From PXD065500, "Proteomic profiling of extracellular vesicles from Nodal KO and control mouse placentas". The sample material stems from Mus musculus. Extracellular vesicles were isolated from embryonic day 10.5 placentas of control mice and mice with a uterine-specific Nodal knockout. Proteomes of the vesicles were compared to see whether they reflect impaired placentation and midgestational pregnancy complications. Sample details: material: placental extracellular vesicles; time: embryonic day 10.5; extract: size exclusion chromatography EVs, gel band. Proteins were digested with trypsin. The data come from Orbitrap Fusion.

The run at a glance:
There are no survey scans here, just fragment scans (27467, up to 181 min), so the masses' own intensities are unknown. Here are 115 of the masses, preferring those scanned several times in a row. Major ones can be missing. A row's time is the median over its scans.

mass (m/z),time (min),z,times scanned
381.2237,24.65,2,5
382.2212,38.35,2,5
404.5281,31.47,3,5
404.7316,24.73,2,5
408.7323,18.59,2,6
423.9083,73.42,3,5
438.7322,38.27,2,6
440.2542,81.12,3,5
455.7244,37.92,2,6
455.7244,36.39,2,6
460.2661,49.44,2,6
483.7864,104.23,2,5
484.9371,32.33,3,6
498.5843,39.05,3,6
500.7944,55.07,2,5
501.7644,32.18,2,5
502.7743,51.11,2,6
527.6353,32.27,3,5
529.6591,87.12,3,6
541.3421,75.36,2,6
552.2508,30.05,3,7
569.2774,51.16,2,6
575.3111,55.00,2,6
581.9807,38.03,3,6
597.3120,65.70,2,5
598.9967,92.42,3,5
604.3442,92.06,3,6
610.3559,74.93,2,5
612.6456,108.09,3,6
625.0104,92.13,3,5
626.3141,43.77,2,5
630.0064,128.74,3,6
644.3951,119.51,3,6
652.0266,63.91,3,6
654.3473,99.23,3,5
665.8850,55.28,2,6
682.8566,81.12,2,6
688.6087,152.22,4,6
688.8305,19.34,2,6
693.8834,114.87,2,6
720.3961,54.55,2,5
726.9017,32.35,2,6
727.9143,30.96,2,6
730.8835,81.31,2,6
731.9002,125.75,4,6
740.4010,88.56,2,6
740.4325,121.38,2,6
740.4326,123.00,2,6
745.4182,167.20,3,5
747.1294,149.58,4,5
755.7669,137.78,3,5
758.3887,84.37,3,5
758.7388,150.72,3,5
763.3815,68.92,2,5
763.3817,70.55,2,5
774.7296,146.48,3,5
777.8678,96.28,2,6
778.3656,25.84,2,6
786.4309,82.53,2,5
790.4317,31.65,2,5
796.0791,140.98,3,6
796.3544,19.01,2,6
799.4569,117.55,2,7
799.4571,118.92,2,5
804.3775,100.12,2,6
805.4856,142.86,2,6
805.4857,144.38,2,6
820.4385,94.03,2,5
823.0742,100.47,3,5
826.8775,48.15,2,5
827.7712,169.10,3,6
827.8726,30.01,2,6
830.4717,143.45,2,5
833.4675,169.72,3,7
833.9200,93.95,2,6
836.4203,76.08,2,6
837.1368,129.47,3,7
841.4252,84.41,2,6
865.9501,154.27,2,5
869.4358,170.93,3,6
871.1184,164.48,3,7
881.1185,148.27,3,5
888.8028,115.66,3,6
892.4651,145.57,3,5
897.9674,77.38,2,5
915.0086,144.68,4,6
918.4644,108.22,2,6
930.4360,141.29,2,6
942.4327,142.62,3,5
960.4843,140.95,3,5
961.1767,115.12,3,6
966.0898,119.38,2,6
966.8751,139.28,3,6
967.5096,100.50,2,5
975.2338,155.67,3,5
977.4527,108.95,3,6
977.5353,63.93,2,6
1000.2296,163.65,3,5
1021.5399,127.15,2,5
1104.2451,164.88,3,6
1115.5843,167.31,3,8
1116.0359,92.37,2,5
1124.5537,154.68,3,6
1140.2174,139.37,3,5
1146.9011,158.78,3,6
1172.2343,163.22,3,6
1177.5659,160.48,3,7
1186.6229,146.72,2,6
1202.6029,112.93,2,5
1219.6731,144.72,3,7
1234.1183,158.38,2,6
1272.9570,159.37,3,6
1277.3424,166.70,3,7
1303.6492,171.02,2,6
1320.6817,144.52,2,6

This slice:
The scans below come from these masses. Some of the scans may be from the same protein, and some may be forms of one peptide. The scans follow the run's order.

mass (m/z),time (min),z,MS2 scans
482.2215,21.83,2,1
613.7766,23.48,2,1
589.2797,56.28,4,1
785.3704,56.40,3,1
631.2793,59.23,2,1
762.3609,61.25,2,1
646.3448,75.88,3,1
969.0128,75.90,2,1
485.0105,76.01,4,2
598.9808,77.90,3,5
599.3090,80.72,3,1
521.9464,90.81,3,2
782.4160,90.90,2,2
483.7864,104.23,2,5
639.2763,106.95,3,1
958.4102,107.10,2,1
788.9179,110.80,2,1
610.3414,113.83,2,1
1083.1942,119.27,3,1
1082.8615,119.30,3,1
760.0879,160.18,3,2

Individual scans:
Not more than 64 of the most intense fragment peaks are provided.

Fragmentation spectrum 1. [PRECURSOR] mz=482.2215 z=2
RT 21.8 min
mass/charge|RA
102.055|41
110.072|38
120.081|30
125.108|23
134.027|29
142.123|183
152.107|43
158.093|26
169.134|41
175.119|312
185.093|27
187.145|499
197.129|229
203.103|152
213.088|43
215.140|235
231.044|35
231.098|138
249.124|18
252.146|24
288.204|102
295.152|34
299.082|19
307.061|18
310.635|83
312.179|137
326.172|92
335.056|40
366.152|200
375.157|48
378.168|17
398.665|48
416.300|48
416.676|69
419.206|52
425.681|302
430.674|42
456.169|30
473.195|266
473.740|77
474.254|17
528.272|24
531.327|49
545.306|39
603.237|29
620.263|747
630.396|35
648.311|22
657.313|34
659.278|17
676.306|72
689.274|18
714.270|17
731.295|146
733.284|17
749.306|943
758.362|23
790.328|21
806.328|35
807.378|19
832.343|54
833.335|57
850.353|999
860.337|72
What each peak is: E immonium at 102.055 | H immonium at 110.072 | F immonium at 120.081 | y1-NH3 at 158.093 | y1 at 175.119 | a2 at 187.145 | b2-H2O at 197.129 | int TE-CO at 203.103 | int TE-H2O at 213.088 | b2 at 215.140 | int TE at 231.098 | y2-NH3 at 295.152 | int C[+58.0055]H at 299.082 | y4++ at 310.635 | y2 at 312.179 | b3-H2O at 326.172 | y5-H2O++ at 366.152 | y5++ at 375.157 | int TEF at 378.168 | y6-H2O++ at 416.676 | y6++ at 425.681 | y3-NH3 at 456.169 | y3 at 473.195 | y4-NH3 at 603.237 | y4 at 620.263 | y5-H2O at 731.295 | y5 at 749.306 | y6-H2O at 832.343 | y6-NH3 at 833.335 | y6 at 850.353
Hits:
- ITEFC[+58.0055]HR (0.90)
Source protein: Protein disulfide-isomerase (P4hb, P09103)

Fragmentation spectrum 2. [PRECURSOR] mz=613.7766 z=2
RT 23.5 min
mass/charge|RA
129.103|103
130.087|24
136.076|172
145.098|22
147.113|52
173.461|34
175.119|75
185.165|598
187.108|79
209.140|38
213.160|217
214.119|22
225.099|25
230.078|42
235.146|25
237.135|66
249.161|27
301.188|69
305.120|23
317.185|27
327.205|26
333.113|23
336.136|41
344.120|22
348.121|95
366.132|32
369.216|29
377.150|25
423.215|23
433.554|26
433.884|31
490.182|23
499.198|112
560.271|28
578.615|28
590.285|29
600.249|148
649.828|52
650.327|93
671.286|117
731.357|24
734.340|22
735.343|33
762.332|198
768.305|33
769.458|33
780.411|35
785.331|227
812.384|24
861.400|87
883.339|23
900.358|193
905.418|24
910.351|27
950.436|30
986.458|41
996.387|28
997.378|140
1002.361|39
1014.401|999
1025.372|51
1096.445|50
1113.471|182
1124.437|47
What each peak is: Y immonium at 136.076 | y1 at 175.119 | a2 at 185.165 | b2 at 213.160 | int VN at 214.119 | int ND at 230.078 | b3 at 327.205 | y2 at 336.136 | int NDN at 344.120 | y3 at 499.198 | y4 at 600.249 | y5 at 671.286 | y6-NH3 at 768.305 | y6 at 785.331 | y7-NH3 at 883.339 | y7 at 900.358 | y8-H2O at 996.387 | y8-NH3 at 997.378 | y8 at 1014.401 | y9-NH3 at 1096.445 | y9 at 1113.471
Hits:
- IVNDNATYC[+58.0055]R (0.90)
Source protein: Nucleolar protein 56 (Nop56, Q9D6Z1)

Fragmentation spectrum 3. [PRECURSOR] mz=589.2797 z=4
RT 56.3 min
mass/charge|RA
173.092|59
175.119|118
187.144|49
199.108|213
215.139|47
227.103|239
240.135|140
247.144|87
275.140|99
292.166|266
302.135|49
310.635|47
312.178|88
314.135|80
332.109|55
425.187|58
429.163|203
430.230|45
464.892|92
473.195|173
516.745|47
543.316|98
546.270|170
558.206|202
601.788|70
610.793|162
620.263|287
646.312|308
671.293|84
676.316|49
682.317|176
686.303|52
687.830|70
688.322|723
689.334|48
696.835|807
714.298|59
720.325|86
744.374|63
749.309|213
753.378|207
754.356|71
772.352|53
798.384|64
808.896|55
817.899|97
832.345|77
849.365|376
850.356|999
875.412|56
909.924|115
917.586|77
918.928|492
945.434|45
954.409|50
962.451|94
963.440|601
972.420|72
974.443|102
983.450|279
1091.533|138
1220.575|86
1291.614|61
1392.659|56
Compared with scan 1, the neutral mass is about 1390.66 Da heavier. Recurring here: scan 1's y1, y2, y3, y4, y4++, y5 and y6.
What each peak is: int TA at 173.092 | y1 at 175.119 | int LT-CO at 187.144 | int PE-CO at 199.108 | int LT at 215.139 | int PE at 227.103 | b2-NH3 at 275.140 | b2 at 292.166 | int TAE at 302.135 | y4++ at 310.635 | y2 at 312.178 | int PES at 314.135 | int ESD at 332.109 | b7++ at 425.187 | int PESD at 429.163 | int TAEK at 430.230 | y11+++ at 464.892 | y3 at 473.195 | y8++ at 546.270 | int PESDE at 558.206 | y9-H2O++ at 601.788 | y9++ at 610.793 | y4 at 620.263 | y10++ at 646.312 | int PESDEL at 671.293 | b12-NH3++ at 687.830 | y17+++ at 688.322 | y11++ at 696.835 | b6 at 720.325 | b13-NH3++ at 744.374 | y5 at 749.309 | y12++ at 753.378 | y13-H2O++ at 808.896 | y13++ at 817.899 | b7-NH3 at 832.345 | b7 at 849.365 | y6 at 850.356 | y14++ at 875.412 | y15-H2O++ at 909.924 | y15++ at 918.928 | b8 at 962.451 | y7 at 963.440 | y16-H2O++ at 974.443 | y16++ at 983.450 | y8 at 1091.533 | y9 at 1220.575 | y10 at 1291.614 | y11 at 1392.659
Hits:
- YKPESDELTAEKITEFC[+58.0055]HR (0.90)
Source protein: Protein disulfide-isomerase (P4hb, P09103)

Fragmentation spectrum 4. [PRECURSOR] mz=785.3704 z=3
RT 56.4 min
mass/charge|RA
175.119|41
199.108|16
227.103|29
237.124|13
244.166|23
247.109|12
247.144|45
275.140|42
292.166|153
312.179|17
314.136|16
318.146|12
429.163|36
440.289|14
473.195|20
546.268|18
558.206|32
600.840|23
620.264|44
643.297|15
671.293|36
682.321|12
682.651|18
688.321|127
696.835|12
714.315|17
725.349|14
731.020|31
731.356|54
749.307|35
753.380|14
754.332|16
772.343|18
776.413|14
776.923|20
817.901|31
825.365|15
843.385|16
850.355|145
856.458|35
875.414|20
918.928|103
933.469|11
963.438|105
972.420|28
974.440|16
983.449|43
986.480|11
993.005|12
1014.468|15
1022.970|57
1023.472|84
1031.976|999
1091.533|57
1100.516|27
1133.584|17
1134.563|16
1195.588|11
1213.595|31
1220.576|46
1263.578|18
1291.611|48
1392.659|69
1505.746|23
The same neutral mass as scan 3, at another charge and at about the same time. Recurring here: scan 3's y10, y11, y11++, y12++, y13++, y14++, y15++ and y16++.
What each peak is: y1 at 175.119 | int PE-CO at 199.108 | int PE at 227.103 | b2-NH3 at 275.140 | b2 at 292.166 | y2 at 312.179 | int PES at 314.136 | int PESD at 429.163 | y3 at 473.195 | y8++ at 546.268 | int PESDE at 558.206 | y4 at 620.264 | int PESDEL at 671.293 | y11-NH3++ at 688.321 | y11++ at 696.835 | y18+++ at 731.020 | y18+++ isotope at 731.356 | y5 at 749.307 | y12++ at 753.380 | y13++ at 817.901 | y6 at 850.355 | y14++ at 875.414 | y15++ at 918.928 | y7 at 963.438 | y16-H2O++ at 974.440 | y16++ at 983.449 | y17-H2O++ at 1022.970 | y17-NH3++ at 1023.472 | y17++ at 1031.976 | y8 at 1091.533 | y9 at 1220.576 | b11 at 1263.578 | y10 at 1291.611 | y11 at 1392.659 | y12 at 1505.746
Hits:
- YKPESDELTAEKITEFC[+58.0055]HR (0.90)
Source protein: Protein disulfide-isomerase (P4hb, P09103)

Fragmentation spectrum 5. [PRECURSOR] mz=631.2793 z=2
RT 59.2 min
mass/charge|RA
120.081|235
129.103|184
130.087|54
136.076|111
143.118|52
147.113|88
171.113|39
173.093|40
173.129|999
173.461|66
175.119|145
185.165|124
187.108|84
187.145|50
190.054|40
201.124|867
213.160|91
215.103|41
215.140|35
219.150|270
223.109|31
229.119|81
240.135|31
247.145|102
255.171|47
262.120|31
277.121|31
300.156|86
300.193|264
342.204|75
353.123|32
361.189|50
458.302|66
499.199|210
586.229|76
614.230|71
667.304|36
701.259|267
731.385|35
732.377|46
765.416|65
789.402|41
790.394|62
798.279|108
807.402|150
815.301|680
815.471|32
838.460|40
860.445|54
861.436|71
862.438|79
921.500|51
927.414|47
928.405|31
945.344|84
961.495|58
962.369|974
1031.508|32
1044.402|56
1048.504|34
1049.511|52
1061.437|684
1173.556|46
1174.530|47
What each peak is: F immonium at 120.081 | Y immonium at 136.076 | a2 at 173.129 | y1 at 175.119 | int IV-CO at 185.165 | b2 at 201.124 | int IV at 213.160 | int VF-CO at 219.150 | int VF at 247.145 | int FN at 262.120 | b3 at 300.193 | int VFN at 361.189 | y3 at 499.199 | y4 at 614.230 | y5 at 701.259 | y6-NH3 at 798.279 | y6 at 815.301 | y7-NH3 at 945.344 | y7 at 962.369 | y8 at 1061.437 | y9 at 1174.530
Hits:
- SIVFNSDYC[+58.0055]R (0.90)
Source protein: Retrotransposon-derived protein PEG10 (Peg10, Q7TN75)

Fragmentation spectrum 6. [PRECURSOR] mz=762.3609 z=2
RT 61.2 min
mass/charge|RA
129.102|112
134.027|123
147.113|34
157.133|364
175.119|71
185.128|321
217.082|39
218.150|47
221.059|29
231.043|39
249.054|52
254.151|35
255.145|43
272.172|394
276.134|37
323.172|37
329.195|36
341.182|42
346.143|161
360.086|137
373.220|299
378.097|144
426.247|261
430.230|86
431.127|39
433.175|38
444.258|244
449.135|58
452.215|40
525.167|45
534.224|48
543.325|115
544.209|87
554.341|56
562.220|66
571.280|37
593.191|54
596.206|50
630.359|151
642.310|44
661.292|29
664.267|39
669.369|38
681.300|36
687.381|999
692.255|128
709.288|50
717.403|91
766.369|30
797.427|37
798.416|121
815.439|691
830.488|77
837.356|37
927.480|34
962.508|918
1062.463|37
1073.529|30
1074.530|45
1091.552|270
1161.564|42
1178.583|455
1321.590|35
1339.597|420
What each peak is: a2 at 157.133 | y1 at 175.119 | b2 at 185.128 | int SE at 217.082 | int C[+58.0055]S-CO at 221.059 | int C[+58.0055]S-H2O at 231.043 | int C[+58.0055]S at 249.054 | y2-NH3 at 255.145 | y2 at 272.172 | int FQ at 276.134 | b3 at 346.143 | int C[+58.0055]SE-H2O at 360.086 | y3 at 373.220 | int C[+58.0055]SE at 378.097 | y4-H2O at 426.247 | b4 at 433.175 | y4 at 444.258 | int C[+58.0055]SEF at 525.167 | a5 at 534.224 | y5 at 543.325 | b5-H2O at 544.209 | b5 at 562.220 | y6 at 630.359 | y12-H2O++ at 661.292 | y7-H2O at 669.369 | a6 at 681.300 | y7 at 687.381 | b6 at 709.288 | y8-H2O at 797.427 | y8-NH3 at 798.416 | y8 at 815.439 | y9 at 962.508 | b10-H2O at 1062.463 | y10-NH3 at 1074.530 | y10 at 1091.552 | y11-NH3 at 1161.564 | y11 at 1178.583 | y12-H2O at 1321.590 | y12 at 1339.597
Hits:
- ALC[+58.0055]SEFQGSVATPR (0.90)
Source protein: Mannose-binding protein C (Mbl2, P41317)

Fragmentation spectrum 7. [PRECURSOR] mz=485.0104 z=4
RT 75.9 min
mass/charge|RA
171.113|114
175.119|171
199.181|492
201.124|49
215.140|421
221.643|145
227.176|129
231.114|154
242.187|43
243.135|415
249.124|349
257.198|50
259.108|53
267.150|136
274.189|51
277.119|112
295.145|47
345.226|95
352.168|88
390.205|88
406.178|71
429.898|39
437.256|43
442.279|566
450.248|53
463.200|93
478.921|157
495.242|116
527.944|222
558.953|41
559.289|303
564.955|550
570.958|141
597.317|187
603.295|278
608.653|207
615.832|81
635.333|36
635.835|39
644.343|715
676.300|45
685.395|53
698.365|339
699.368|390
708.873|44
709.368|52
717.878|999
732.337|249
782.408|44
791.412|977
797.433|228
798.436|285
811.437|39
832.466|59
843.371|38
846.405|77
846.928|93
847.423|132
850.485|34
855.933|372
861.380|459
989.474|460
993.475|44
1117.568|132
What each peak is: int GL at 171.113 | y1 at 175.119 | a2 at 199.181 | int LE-CO at 215.140 | y4++ at 221.643 | b2 at 227.176 | int LK at 242.187 | int LE at 243.135 | int EF-CO at 249.124 | int KK at 257.198 | int EF-H2O at 259.108 | int FF-CO at 267.150 | y2 at 274.189 | int EF at 277.119 | int FF at 295.145 | y3 at 345.226 | int FFG at 352.168 | int LEF at 390.205 | y11+++ at 429.898 | y4 at 442.279 | y12+++ at 478.921 | y8++ at 495.242 | y13+++ at 527.944 | y9++ at 559.289 | y14+++ at 570.958 | y5 at 603.295 | y15+++ at 608.653 | y10++ at 615.832 | y11-H2O++ at 635.333 | y11-NH3++ at 635.835 | y11++ at 644.343 | y12-H2O++ at 708.873 | y12-NH3++ at 709.368 | y12++ at 717.878 | y6 at 732.337 | y13-H2O++ at 782.408 | y13++ at 791.412 | y7-H2O at 843.371 | y14-H2O++ at 846.928 | y14-NH3++ at 847.423 | y14++ at 855.933 | y7 at 861.380 | y8 at 989.474 | y9 at 1117.568
Hits:
- ILEFFGLKKEEC[+58.0055]PAVR (0.90)
Source protein: Protein disulfide-isomerase (P4hb, P09103)

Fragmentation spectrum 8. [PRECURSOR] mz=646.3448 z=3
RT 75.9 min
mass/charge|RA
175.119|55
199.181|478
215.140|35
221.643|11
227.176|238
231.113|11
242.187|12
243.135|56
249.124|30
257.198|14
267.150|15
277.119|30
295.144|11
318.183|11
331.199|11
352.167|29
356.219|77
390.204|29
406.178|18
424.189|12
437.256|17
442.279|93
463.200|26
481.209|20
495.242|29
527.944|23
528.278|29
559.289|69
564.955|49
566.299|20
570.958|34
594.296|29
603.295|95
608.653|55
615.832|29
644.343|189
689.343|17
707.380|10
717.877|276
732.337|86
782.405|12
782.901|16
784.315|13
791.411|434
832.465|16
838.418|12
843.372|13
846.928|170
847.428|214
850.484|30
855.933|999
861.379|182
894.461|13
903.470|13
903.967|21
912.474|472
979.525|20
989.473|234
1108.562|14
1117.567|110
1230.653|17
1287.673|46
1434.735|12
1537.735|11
Same neutral mass as scan 7, at another charge and at about the same time. The peaks in common include scan 7's y10++, y11++, y12++, y13++, y13+++, y14++, y14+++ and y15+++.
What each peak is: y1 at 175.119 | a2 at 199.181 | int LE-CO at 215.140 | y4++ at 221.643 | b2 at 227.176 | int LK at 242.187 | int LE at 243.135 | int EF-CO at 249.124 | int KK at 257.198 | int FF-CO at 267.150 | int EF at 277.119 | int FF at 295.144 | int FGL at 318.183 | int FFG at 352.167 | b3 at 356.219 | int LEF at 390.204 | int EFF-H2O at 406.178 | int EFF at 424.189 | y4 at 442.279 | int EFFG at 481.209 | y8++ at 495.242 | y13+++ at 527.944 | y13+++ isotope at 528.278 | y9++ at 559.289 | y14+++ at 570.958 | y5 at 603.295 | y15+++ at 608.653 | y10++ at 615.832 | y11++ at 644.343 | b6 at 707.380 | y12++ at 717.877 | y6 at 732.337 | y13-H2O++ at 782.405 | y13-NH3++ at 782.901 | y13++ at 791.411 | y7-H2O at 843.372 | y14-H2O++ at 846.928 | y14-NH3++ at 847.428 | y14++ at 855.933 | y7 at 861.379 | y15-H2O++ at 903.470 | y15-NH3++ at 903.967 | y15++ at 912.474 | y8 at 989.473 | y9 at 1117.567 | y10 at 1230.653 | y11 at 1287.673 | y12 at 1434.735
Hits:
- ILEFFGLKKEEC[+58.0055]PAVR (0.90)
Source protein: Protein disulfide-isomerase (P4hb, P09103)

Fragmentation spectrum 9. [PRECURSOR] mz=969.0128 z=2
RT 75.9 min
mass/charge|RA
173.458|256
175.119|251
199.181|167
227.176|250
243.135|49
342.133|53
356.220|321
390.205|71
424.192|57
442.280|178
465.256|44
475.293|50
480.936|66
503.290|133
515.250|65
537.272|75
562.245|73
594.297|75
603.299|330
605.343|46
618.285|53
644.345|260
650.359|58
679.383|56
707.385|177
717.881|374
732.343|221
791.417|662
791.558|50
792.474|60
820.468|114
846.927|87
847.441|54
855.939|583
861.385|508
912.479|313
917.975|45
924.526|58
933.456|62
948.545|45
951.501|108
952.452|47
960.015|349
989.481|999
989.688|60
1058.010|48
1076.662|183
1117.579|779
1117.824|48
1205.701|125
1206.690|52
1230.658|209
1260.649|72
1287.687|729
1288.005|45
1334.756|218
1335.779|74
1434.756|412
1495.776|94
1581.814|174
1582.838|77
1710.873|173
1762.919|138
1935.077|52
The same neutral mass as scan 7, at another charge and at about the same time. Recurring here: that scan's y6, y7, y8, y9, y11++, y12++, y13++ and y14++.
What each peak is: y1 at 175.119 | a2 at 199.181 | b2 at 227.176 | int LE at 243.135 | b3 at 356.220 | int LEF at 390.205 | int EFF at 424.192 | y4 at 442.280 | int FFGL at 465.256 | a4 at 475.293 | b4 at 503.290 | int LEFF at 537.272 | y5 at 603.299 | y11++ at 644.345 | b5 at 650.359 | a6 at 679.383 | b6 at 707.385 | y12++ at 717.881 | y6 at 732.343 | y13++ at 791.417 | a7 at 792.474 | b7 at 820.468 | y14-H2O++ at 846.927 | y14-H2O++ isotope at 847.441 | y14++ at 855.939 | y7 at 861.385 | y15++ at 912.479 | precursor-H2O++ at 960.015 | y8 at 989.481 | b9 at 1076.662 | y9 at 1117.579 | b10 at 1205.701 | b10 isotope at 1206.690 | y10 at 1230.658 | y11 at 1287.687 | b11 at 1334.756 | b11 isotope at 1335.779 | y12 at 1434.756 | b12 at 1495.776 | y13 at 1581.814 | y13 isotope at 1582.838 | y14 at 1710.873 | b15 at 1762.919
Hits:
- ILEFFGLKKEEC[+58.0055]PAVR (0.90)
Source protein: Protein disulfide-isomerase (P4hb, P09103)

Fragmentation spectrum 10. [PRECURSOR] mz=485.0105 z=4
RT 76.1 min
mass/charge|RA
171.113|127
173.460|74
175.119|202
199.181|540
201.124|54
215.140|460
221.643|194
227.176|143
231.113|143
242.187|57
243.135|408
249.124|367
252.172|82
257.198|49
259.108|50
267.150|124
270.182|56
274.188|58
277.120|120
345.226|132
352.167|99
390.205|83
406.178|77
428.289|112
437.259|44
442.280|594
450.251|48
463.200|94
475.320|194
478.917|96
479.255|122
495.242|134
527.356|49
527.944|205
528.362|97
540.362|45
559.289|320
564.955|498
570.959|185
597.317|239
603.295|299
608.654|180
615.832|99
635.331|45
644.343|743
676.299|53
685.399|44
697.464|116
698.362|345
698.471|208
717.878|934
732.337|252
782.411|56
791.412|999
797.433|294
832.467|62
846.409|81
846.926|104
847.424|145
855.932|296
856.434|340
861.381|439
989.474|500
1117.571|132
Same neutral mass as scan 8, at another charge and at about the same time. Shared peaks include that scan's y10++, y11++, y12++, y13++, y13+++, y14++, y14+++ and y15+++.
What each peak is: int GL at 171.113 | y1 at 175.119 | a2 at 199.181 | int LE-CO at 215.140 | y4++ at 221.643 | b2 at 227.176 | int LK at 242.187 | int LE at 243.135 | int EF-CO at 249.124 | int KK at 257.198 | int EF-H2O at 259.108 | y2 at 274.188 | int EF at 277.120 | y3 at 345.226 | int FFG at 352.167 | int LEF at 390.205 | y4 at 442.280 | y12+++ at 478.917 | y12+++ isotope at 479.255 | y8++ at 495.242 | y13+++ at 527.944 | y9++ at 559.289 | y14+++ at 570.959 | y5 at 603.295 | y15+++ at 608.654 | y10++ at 615.832 | y11-H2O++ at 635.331 | y11++ at 644.343 | y12++ at 717.878 | y6 at 732.337 | y13-H2O++ at 782.411 | y13++ at 791.412 | y14-H2O++ at 846.926 | y14-NH3++ at 847.424 | y14++ at 855.932 | y14++ isotope at 856.434 | y7 at 861.381 | y8 at 989.474 | y9 at 1117.571
Hits:
- ILEFFGLKKEEC[+58.0055]PAVR (0.90)
Source protein: Protein disulfide-isomerase (P4hb, P09103)

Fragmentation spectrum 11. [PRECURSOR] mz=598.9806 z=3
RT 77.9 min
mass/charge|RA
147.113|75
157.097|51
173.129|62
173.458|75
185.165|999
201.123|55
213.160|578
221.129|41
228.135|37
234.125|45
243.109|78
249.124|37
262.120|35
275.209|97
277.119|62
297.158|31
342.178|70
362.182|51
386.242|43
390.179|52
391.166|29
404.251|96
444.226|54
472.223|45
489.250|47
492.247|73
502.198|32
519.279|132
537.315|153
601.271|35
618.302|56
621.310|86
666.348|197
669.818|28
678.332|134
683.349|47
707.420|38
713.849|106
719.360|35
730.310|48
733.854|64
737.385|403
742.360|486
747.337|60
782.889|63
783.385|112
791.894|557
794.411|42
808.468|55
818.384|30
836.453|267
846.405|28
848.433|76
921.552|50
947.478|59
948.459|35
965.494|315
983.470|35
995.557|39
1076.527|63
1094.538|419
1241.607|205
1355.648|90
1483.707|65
What each peak is: y1 at 147.113 | int VG at 157.097 | a2 at 185.165 | b2 at 213.160 | int VGA at 228.135 | int NF-CO at 234.125 | int GAN at 243.109 | int FE-CO at 249.124 | int NF at 262.120 | y2 at 275.209 | int FE at 277.119 | int VGAN at 342.178 | y3-H2O at 386.242 | int GANF at 390.179 | int NFE at 391.166 | y3 at 404.251 | y4 at 519.279 | y10++ at 621.310 | y5 at 666.348 | y11-NH3++ at 669.818 | y11++ at 678.332 | y12++ at 713.849 | y6 at 737.385 | y13++ at 742.360 | y14-H2O++ at 782.889 | y14-NH3++ at 783.385 | y14++ at 791.894 | y7 at 836.453 | y15++ at 848.433 | y8-H2O at 947.478 | y8 at 965.494 | y9-H2O at 1076.527 | y9 at 1094.538 | y10 at 1241.607 | y11 at 1355.648 | y13 at 1483.707
Hits:
- VLVGANFEEVAFDEKK (0.99)
Source protein: Protein disulfide-isomerase (P4hb, P09103)

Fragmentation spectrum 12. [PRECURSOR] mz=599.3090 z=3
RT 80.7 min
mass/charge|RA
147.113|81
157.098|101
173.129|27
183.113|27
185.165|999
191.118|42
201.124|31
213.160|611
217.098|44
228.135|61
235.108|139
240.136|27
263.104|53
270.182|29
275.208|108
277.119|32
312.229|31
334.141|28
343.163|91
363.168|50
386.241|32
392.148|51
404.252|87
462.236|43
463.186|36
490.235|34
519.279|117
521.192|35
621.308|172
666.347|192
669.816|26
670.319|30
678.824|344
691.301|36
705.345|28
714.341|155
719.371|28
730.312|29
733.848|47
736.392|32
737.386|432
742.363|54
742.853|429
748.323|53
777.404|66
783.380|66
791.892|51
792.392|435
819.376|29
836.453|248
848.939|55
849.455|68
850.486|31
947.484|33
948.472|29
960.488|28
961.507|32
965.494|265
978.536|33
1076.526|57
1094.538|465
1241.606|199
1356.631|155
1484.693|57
Compared with scan 11, the neutral mass is about 0.99 Da heavier. Shared peaks include scan 11's y4, y5, y6, y7, y8, y9, y10 and y10++. Shifted by that mass, divided by the ion's charge: that scan's y11 to 1356.631, y11++ to 678.824, y12++ to 714.341, y13 to 1484.693, y13++ to 742.853.
What each peak is: y1 at 147.113 | int VG at 157.098 | a2 at 185.165 | b2 at 213.160 | int VGA at 228.135 | int N(+0.98)F-CO at 235.108 | int N(+0.98)F at 263.104 | int LVG at 270.182 | y2 at 275.208 | int FE at 277.119 | b3 at 312.229 | int AN(+0.98)F at 334.141 | int VGAN(+0.98) at 343.163 | y3-H2O at 386.241 | int N(+0.98)FE at 392.148 | y3 at 404.252 | int AN(+0.98)FE at 463.186 | y4 at 519.279 | int N(+0.98)FEE at 521.192 | y10++ at 621.308 | y5 at 666.347 | y11-H2O++ at 669.816 | y11-H2O++ isotope at 670.319 | y11++ at 678.824 | y12++ at 714.341 | y6-H2O at 719.371 | y13-H2O++ at 733.848 | y6 at 737.386 | y13++ at 742.853 | y14-H2O++ at 783.380 | y14++ at 792.392 | y7 at 836.453 | y8-H2O at 947.484 | y8-NH3 at 948.472 | y8 at 965.494 | y9-H2O at 1076.526 | y9 at 1094.538 | y10 at 1241.606 | y11 at 1356.631 | y13 at 1484.693
Hits:
- VLVGAN(+0.98)FEEVAFDEKK (0.99)
Source protein: Protein disulfide-isomerase (P4hb, P09103)

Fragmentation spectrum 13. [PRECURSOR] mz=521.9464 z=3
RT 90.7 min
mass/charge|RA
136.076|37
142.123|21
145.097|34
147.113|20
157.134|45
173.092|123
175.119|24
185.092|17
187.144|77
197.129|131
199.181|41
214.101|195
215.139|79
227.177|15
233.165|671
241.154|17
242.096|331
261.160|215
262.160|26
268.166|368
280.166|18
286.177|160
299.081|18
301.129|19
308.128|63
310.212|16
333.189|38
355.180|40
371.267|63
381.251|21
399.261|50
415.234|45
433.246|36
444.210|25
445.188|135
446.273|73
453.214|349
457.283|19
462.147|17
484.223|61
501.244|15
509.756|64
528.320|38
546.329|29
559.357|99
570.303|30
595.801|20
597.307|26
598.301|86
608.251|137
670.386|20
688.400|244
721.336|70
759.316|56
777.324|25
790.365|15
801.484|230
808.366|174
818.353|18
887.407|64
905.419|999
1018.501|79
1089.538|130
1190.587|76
What each peak is: Y immonium at 136.076 | int TA-CO at 145.097 | y1 at 147.113 | int TA at 173.092 | int PS at 185.092 | int IT-CO at 187.144 | int IT-H2O at 197.129 | int II-CO at 199.181 | int IT at 215.139 | int II at 227.177 | a2 at 233.165 | b2 at 261.160 | b2 isotope at 262.160 | int ITA-H2O at 268.166 | int ITA at 286.177 | int HC[+58.0055] at 299.081 | int YH at 301.129 | y2 at 308.128 | int IITA at 399.261 | y7-H2O++ at 444.210 | y3 at 445.188 | y7++ at 453.214 | b4-H2O at 457.283 | int YHC[+58.0055] at 462.147 | y8-NH3++ at 501.244 | y8++ at 509.756 | b5-H2O at 528.320 | b5 at 546.329 | y10++ at 595.801 | int PSIYH at 598.301 | y4 at 608.251 | y5 at 721.336 | int PSIYHC[+58.0055] at 759.316 | y6-H2O at 790.365 | y6 at 808.366 | y7-H2O at 887.407 | y7 at 905.419 | y8 at 1018.501 | y9 at 1089.538 | y10 at 1190.587
Hits:
- FIITALPSIYHC[+58.0055]K (0.90)
Source protein: Thioredoxin-related transmembrane protein 1 (Tmx1, Q8VBT0)

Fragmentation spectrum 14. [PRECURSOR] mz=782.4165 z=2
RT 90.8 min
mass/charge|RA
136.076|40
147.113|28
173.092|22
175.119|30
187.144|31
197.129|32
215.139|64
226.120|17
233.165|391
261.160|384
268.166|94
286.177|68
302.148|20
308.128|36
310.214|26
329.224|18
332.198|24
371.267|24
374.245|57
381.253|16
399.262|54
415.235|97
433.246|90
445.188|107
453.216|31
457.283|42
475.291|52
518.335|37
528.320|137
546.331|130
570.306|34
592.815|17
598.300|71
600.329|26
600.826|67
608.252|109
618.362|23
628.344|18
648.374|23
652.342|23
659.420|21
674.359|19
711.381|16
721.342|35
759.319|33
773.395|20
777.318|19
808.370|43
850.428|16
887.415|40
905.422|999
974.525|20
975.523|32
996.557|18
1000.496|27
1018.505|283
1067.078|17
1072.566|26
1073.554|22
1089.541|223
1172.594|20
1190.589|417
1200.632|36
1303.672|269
Same neutral mass as scan 13, at another charge and at about the same time. The peaks in common include that scan's y4, y5, y6, y7, y7++, y8, y9 and y10.
What each peak is: Y immonium at 136.076 | y1 at 147.113 | int TA at 173.092 | int IT-CO at 187.144 | int IT-H2O at 197.129 | int IT at 215.139 | a2 at 233.165 | b2 at 261.160 | int ITA-H2O at 268.166 | int ITA at 286.177 | y2 at 308.128 | b3 at 374.245 | int IITA at 399.262 | y3 at 445.188 | y7++ at 453.216 | b4-H2O at 457.283 | b4 at 475.291 | a5 at 518.335 | b5-H2O at 528.320 | b5 at 546.331 | int PSIYH at 598.300 | y4 at 608.252 | y11++ at 652.342 | b6 at 659.420 | y5 at 721.342 | int PSIYHC[+58.0055] at 759.319 | y6 at 808.370 | y7-H2O at 887.415 | y7 at 905.422 | y8-H2O at 1000.496 | y8 at 1018.505 | y9 at 1089.541 | y10 at 1190.589 | y11 at 1303.672
Hits:
- FIITALPSIYHC[+58.0055]K (0.90)
Source protein: Thioredoxin-related transmembrane protein 1 (Tmx1, Q8VBT0)

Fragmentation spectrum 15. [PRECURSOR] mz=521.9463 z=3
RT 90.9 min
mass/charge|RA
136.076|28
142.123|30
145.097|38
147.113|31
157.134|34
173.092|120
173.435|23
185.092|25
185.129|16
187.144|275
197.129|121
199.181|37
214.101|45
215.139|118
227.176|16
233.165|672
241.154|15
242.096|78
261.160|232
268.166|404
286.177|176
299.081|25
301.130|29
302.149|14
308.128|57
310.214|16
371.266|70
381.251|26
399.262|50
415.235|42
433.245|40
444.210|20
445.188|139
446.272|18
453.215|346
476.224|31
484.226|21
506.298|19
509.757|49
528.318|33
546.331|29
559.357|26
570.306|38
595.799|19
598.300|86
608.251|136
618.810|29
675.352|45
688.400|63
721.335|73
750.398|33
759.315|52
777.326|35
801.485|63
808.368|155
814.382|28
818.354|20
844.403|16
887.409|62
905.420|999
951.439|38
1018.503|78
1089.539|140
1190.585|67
The same precursor as scan 13 and at about the same time. The peaks in common include that scan's y6, y7, y7++, y8, y8++, y9, y10 and y10++.
What each peak is: Y immonium at 136.076 | int TA-CO at 145.097 | y1 at 147.113 | int AL-CO at 157.134 | int TA at 173.092 | int PS at 185.092 | int AL at 185.129 | int IT-CO at 187.144 | int IT-H2O at 197.129 | int II-CO at 199.181 | int IT at 215.139 | int II at 227.176 | a2 at 233.165 | b2 at 261.160 | int ITA-H2O at 268.166 | int ITA at 286.177 | int HC[+58.0055] at 299.081 | int YH at 301.130 | y2 at 308.128 | int IITA at 399.262 | y7-H2O++ at 444.210 | y3 at 445.188 | y7++ at 453.215 | y8++ at 509.757 | b5-H2O at 528.318 | b5 at 546.331 | y10++ at 595.799 | int PSIYH at 598.300 | y4 at 608.251 | y5 at 721.335 | int PSIYHC[+58.0055] at 759.315 | y6 at 808.368 | y7-H2O at 887.409 | y7 at 905.420 | y8 at 1018.503 | y9 at 1089.539 | y10 at 1190.585
Hits:
- FIITALPSIYHC[+58.0055]K (0.90)
Source protein: Thioredoxin-related transmembrane protein 1 (Tmx1, Q8VBT0)

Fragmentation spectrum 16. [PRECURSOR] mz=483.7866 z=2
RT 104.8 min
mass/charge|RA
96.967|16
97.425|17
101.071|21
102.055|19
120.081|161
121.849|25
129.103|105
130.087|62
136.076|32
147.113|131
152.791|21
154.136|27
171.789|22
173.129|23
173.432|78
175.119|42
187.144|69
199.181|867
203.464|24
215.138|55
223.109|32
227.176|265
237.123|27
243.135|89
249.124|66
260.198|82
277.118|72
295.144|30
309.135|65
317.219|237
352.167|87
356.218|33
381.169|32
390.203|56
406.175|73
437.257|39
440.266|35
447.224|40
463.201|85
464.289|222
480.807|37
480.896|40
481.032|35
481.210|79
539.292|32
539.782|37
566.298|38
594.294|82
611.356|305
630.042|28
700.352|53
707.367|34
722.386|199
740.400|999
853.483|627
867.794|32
Against scan 9, this peptide measures about 970.45 Da lighter. Recurring here: scan 9's b2 and b3. Shifted by that mass: scan 9's y10 to 260.198 (y2 here), y13 to 611.356 (y5 here).
What each peak is: E immonium at 102.055 | F immonium at 120.081 | y1-H2O at 129.103 | y1-NH3 at 130.087 | y1 at 147.113 | a2 at 199.181 | int LE-CO at 215.138 | b2 at 227.176 | int LE at 243.135 | int EF-CO at 249.124 | y2 at 260.198 | int EF at 277.118 | int FF at 295.144 | y3 at 317.219 | int FFG at 352.167 | b3 at 356.218 | int LEF at 390.203 | y4 at 464.289 | int EFFG at 481.210 | y5 at 611.356 | y6-H2O at 722.386 | y6 at 740.400 | y7 at 853.483
Hits:
- ILEFFGLK (0.99)
Source protein: Protein disulfide-isomerase (P4hb, P09103)

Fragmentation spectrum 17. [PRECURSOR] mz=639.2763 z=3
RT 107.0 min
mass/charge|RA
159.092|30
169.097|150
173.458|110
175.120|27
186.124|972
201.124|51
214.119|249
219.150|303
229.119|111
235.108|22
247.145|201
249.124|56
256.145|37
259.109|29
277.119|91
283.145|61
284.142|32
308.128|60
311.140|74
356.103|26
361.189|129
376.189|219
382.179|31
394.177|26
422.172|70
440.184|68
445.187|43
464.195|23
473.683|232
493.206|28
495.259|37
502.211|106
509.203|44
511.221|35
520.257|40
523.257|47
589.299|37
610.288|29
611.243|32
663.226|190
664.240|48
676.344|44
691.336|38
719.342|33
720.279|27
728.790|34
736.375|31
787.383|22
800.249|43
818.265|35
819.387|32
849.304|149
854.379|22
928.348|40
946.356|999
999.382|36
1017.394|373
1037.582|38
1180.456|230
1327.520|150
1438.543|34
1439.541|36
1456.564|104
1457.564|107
What each peak is: W immonium at 159.092 | int AP at 169.097 | a2 at 186.124 | int VE-CO at 201.124 | b2 at 214.119 | int VF-CO at 219.150 | int VE at 229.119 | int YA at 235.108 | int VF at 247.145 | int EF-CO at 249.124 | int PW-CO at 256.145 | int EF-H2O at 259.109 | int EF at 277.119 | int FY-CO at 283.145 | int PW at 284.142 | y2 at 308.128 | int FY at 311.140 | int C[+58.0055]GH at 356.103 | b3 at 361.189 | int FVE at 376.189 | int FYA at 382.179 | int EFY-H2O at 422.172 | int EFY at 440.184 | y3 at 445.187 | y7++ at 473.683 | y4 at 502.211 | y8++ at 509.203 | int EFYA at 511.221 | int FVEF at 523.257 | b5 at 589.299 | y5 at 663.226 | y5 isotope at 664.240 | b6-NH3 at 719.342 | y11-NH3++ at 720.279 | y11++ at 728.790 | b6 at 736.375 | int PWC[+58.0055]GHC[+58.0055] at 800.249 | y6 at 849.304 | y7 at 946.356 | y8 at 1017.394 | y9 at 1180.456 | y10 at 1327.520 | y11-H2O at 1438.543 | y11-NH3 at 1439.541 | y11 at 1456.564 | y11 isotope at 1457.564
Hits:
- NVFVEFYAPWC[+58.0055]GHC[+58.0055]K (0.90)
Source protein: Protein disulfide-isomerase (P4hb, P09103)

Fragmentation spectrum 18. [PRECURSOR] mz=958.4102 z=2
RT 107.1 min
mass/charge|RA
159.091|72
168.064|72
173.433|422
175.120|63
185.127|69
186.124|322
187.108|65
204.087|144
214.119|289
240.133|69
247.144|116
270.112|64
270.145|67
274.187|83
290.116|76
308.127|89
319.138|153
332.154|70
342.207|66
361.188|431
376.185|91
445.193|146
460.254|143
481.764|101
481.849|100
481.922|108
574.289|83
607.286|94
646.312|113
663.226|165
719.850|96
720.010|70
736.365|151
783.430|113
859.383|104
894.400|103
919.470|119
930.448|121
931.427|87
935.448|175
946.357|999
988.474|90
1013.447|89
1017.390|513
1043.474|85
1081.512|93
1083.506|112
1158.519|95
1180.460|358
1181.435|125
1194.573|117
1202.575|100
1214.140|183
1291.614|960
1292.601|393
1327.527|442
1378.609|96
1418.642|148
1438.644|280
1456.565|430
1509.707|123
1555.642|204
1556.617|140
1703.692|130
Same neutral mass as scan 17, in a different charge state and at about the same time. Shared peaks include that scan's y2, y3, y5, y7, y8, y9, y10 and y11.
What each peak is: W immonium at 159.091 | a2 at 186.124 | b2 at 214.119 | int VF at 247.144 | y2-H2O at 290.116 | y2 at 308.127 | b3 at 361.188 | int FVE at 376.185 | y3 at 445.193 | b4 at 460.254 | y5 at 663.226 | b6 at 736.365 | y7 at 946.357 | y8 at 1017.390 | y9 at 1180.460 | y10 at 1327.527 | y11 at 1456.565 | y12 at 1555.642
Hits:
- NVFVEFYAPWC[+58.0055]GHC[+58.0055]K (0.90)
Source protein: Protein disulfide-isomerase (P4hb, P09103)

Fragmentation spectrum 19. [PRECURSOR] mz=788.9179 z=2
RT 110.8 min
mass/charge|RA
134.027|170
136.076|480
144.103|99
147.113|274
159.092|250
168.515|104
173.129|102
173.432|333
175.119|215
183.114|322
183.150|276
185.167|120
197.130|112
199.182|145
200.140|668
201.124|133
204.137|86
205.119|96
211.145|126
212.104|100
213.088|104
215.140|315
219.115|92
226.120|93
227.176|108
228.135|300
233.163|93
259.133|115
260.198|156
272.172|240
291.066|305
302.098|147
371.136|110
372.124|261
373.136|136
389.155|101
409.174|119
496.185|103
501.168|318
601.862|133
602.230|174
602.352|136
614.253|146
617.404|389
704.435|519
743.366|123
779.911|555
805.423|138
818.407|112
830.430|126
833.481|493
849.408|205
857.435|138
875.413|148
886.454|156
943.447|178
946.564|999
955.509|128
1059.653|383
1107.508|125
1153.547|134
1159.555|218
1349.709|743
What each peak is: y1 at 147.113 | int PL-CO at 183.150 | int II-CO at 199.182 | a2 at 200.140 | int PL at 211.145 | int II at 227.176 | b2 at 228.135 | y2 at 260.198 | int C[+58.0055]E at 291.066 | b3-H2O at 371.136 | b3-NH3 at 372.124 | b3 at 389.155 | b4-NH3 at 501.168 | b5-NH3 at 614.253 | y5 at 617.404 | y6 at 704.435 | precursor-H2O++ at 779.911 | y7 at 833.481 | y8 at 946.564 | y9 at 1059.653 | b10-NH3 at 1153.547 | y11 at 1349.709
Hits:
- QVC[+58.0055]EIIESPLFLK (0.90)
Source protein: COP9 signalosome complex subunit 6 (Cops6, O88545)

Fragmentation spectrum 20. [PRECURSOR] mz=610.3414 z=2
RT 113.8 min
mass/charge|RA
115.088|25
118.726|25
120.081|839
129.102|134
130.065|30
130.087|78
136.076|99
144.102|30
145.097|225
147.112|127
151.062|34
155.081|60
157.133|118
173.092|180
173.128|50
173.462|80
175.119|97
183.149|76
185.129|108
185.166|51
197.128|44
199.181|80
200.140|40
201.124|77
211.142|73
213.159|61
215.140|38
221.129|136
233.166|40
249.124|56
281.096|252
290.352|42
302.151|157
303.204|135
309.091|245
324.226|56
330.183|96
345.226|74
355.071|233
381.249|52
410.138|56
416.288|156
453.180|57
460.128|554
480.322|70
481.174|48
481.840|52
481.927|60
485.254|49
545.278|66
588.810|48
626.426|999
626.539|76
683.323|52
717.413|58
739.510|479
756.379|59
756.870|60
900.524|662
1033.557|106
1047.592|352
What each peak is: F immonium at 120.081 | y1-H2O at 129.102 | y1-NH3 at 130.087 | a2 at 145.097 | y1 at 147.112 | b2-H2O at 155.081 | b2 at 173.092 | int LP-CO at 183.149 | int LP at 211.142 | int TF-CO at 221.129 | int TF at 249.124 | int FC[+58.0055]-CO at 281.096 | b3-H2O at 302.151 | y3 at 303.204 | int FC[+58.0055] at 309.091 | int LPI at 324.226 | int PILG at 381.249 | int TFC[+58.0055] at 410.138 | y4 at 416.288 | a4 at 453.180 | int PILGV at 480.322 | b4 at 481.174 | y6 at 626.426 | y7 at 739.510 | y8 at 900.524 | y9 at 1047.592
Hits:
- ATFC[+58.0055]LPILGVK (0.90)
Source protein: Ribosome biogenesis protein NSA2 homolog (Nsa2, Q9CR47)

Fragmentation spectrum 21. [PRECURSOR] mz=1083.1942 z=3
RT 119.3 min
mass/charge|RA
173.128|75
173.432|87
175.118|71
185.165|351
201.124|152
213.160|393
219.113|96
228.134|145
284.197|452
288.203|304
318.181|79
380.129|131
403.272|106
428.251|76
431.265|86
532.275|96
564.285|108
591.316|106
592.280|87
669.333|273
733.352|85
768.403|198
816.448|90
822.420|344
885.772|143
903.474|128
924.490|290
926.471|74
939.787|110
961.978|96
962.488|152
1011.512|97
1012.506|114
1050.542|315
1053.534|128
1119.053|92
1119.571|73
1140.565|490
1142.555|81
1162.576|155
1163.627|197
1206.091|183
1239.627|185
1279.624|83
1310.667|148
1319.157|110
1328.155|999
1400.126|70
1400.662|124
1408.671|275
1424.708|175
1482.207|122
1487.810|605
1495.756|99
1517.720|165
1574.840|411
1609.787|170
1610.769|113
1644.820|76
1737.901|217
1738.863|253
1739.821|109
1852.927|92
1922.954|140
What each peak is: y1 at 175.118 | a2 at 185.165 | b2 at 213.160 | int AF at 219.113 | int QV at 228.134 | b3 at 284.197 | y2 at 288.203 | int VAF at 318.181 | int AFC[+58.0055] at 380.129 | a4 at 403.272 | b4 at 431.265 | y4 at 532.275 | a5 at 564.285 | b5 at 592.280 | y5 at 669.333 | y6 at 768.403 | y8 at 924.490 | y17++ at 926.471 | y18++ at 961.978 | y18++ isotope at 962.488 | y19++ at 1011.512 | y9 at 1053.534 | y21++ at 1119.053 | y21++ isotope at 1119.571 | y10 at 1140.565 | y22++ at 1162.576 | y23++ at 1206.091 | y11 at 1239.627 | y24++ at 1279.624 | y12 at 1310.667 | y25-H2O++ at 1319.157 | y25++ at 1328.155 | y26-NH3++ at 1400.126 | y26++ at 1408.671 | y13 at 1424.708 | y27++ at 1482.207 | y14 at 1495.756 | y28++ at 1517.720 | y15 at 1609.787 | y15 isotope at 1610.769 | y18 at 1922.954
Hits:
- LVAFC[+58.0055]PFSSSQVALENANAVSEGVVHEDLR picked at isotope +1 (0.90)
Source protein: Nucleolar protein 56 (Nop56, Q9D6Z1)

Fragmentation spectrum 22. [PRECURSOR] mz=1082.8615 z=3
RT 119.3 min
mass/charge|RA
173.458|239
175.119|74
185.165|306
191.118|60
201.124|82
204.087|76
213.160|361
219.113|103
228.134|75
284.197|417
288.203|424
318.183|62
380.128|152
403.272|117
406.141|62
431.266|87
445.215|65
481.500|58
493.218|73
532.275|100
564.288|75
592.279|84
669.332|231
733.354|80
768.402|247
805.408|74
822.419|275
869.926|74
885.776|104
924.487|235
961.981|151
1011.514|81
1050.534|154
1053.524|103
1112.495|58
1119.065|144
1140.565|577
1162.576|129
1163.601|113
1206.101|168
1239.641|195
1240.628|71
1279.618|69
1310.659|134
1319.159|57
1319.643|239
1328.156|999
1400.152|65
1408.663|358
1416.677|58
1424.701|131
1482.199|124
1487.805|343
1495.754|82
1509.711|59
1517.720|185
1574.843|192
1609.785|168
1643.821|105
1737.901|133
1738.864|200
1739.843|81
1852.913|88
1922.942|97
What each peak is: y1 at 175.119 | a2 at 185.165 | int AF-CO at 191.118 | b2 at 213.160 | int AF at 219.113 | int QV at 228.134 | b3 at 284.197 | y2 at 288.203 | int VAF at 318.183 | int AFC[+58.0055] at 380.128 | a4 at 403.272 | int FC[+58.0055]P at 406.141 | b4 at 431.266 | y4 at 532.275 | a5 at 564.288 | b5 at 592.279 | y5 at 669.332 | y6 at 768.402 | y15++ at 805.408 | y16++ at 869.926 | y8 at 924.487 | y18++ at 961.981 | y19++ at 1011.514 | y9 at 1053.524 | y21++ at 1119.065 | y10 at 1140.565 | y22++ at 1162.576 | y23++ at 1206.101 | y11 at 1239.641 | y11 isotope at 1240.628 | y24++ at 1279.618 | y12 at 1310.659 | y25-H2O++ at 1319.159 | y25-NH3++ at 1319.643 | y25++ at 1328.156 | y26-NH3++ at 1400.152 | y26++ at 1408.663 | y13 at 1424.701 | y27++ at 1482.199 | y14 at 1495.754 | y28++ at 1517.720 | y15 at 1609.785 | y16 at 1738.864 | y16 isotope at 1739.843 | y18 at 1922.942
Hits:
- LVAFC[+58.0055]PFSSSQVALENANAVSEGVVHEDLR (0.90)
Source protein: Nucleolar protein 56 (Nop56, Q9D6Z1)
Probably co-isolated: TVVQYSPNLIFSGIEEIQK, 2+, precursor 1083.08. Ions: b2 at 201.124 | y9 at 1050.534 | y13 at 1487.805 | y14 at 1574.843 | y15 at 1737.901

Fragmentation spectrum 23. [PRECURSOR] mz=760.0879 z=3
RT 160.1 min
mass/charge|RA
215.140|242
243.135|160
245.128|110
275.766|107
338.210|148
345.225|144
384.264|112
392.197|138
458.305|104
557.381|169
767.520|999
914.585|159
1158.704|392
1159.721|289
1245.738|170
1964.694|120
What each peak is: a2 at 215.140 | b2 at 243.135 | int PF at 245.128 | b3-H2O at 338.210 | y3 at 345.225 | y7++ at 384.264 | int PFF at 392.197 | y4 at 458.305 | y5 at 557.381 | y7 at 767.520 | y8 at 914.585 | y10 at 1158.704 | y10 isotope at 1159.721 | y11 at 1245.738
Hits:
- EILSFDVTQSPFFPIVLGIR (0.90)
Source protein: Retrotransposon-derived protein PEG10 (Peg10, Q7TN75)

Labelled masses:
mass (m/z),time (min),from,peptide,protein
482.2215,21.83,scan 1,ITEFC[+58.0055]HR,P4hb
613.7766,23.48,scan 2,IVNDNATYC[+58.0055]R,Nop56
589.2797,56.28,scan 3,YKPESDELTAEKITEFC[+58.0055]HR,P4hb
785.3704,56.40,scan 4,YKPESDELTAEKITEFC[+58.0055]HR,P4hb
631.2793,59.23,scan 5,SIVFNSDYC[+58.0055]R,Peg10
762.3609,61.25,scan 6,ALC[+58.0055]SEFQGSVATPR,Mbl2
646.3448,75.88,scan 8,ILEFFGLKKEEC[+58.0055]PAVR,P4hb
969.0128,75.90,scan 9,ILEFFGLKKEEC[+58.0055]PAVR,P4hb
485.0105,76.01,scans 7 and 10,ILEFFGLKKEEC[+58.0055]PAVR,P4hb
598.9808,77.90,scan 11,VLVGANFEEVAFDEKK,P4hb
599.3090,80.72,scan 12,VLVGAN(+0.98)FEEVAFDEKK,P4hb
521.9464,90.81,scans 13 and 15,FIITALPSIYHC[+58.0055]K,Tmx1
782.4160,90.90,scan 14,FIITALPSIYHC[+58.0055]K,Tmx1
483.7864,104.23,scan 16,ILEFFGLK,P4hb
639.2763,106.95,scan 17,NVFVEFYAPWC[+58.0055]GHC[+58.0055]K,P4hb
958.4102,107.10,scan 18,NVFVEFYAPWC[+58.0055]GHC[+58.0055]K,P4hb
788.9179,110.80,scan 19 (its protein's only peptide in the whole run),QVC[+58.0055]EIIESPLFLK,Cops6 (rests on one peptide)
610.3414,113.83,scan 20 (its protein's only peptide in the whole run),ATFC[+58.0055]LPILGVK,Nsa2 (rests on one peptide)
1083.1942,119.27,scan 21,LVAFC[+58.0055]PFSSSQVALENANAVSEGVVHEDLR picked at isotope +1,Nop56
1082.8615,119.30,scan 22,LVAFC[+58.0055]PFSSSQVALENANAVSEGVVHEDLR,Nop56
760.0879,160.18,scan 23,EILSFDVTQSPFFPIVLGIR,Peg10

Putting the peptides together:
- Scans 1, 3, 4, 7, 8, 9, 10, 11, 12, 16, 17 and 18: 6 peptides of Protein disulfide-isomerase (P4hb, P09103). These scans cover residues 303-318, 329-347 and 373-403 of its 509 residues.
- Scans 2, 21 and 22: 2 peptides of Nucleolar protein 56 (Nop56, Q9D6Z1). These scans cover residues 48-77 and 203-212 of its 580 residues.
- Scans 5 and 23: 2 peptides of Retrotransposon-derived protein PEG10 (Peg10, Q7TN75). These scans cover residues 479-498 and 513-522 of its 958 residues.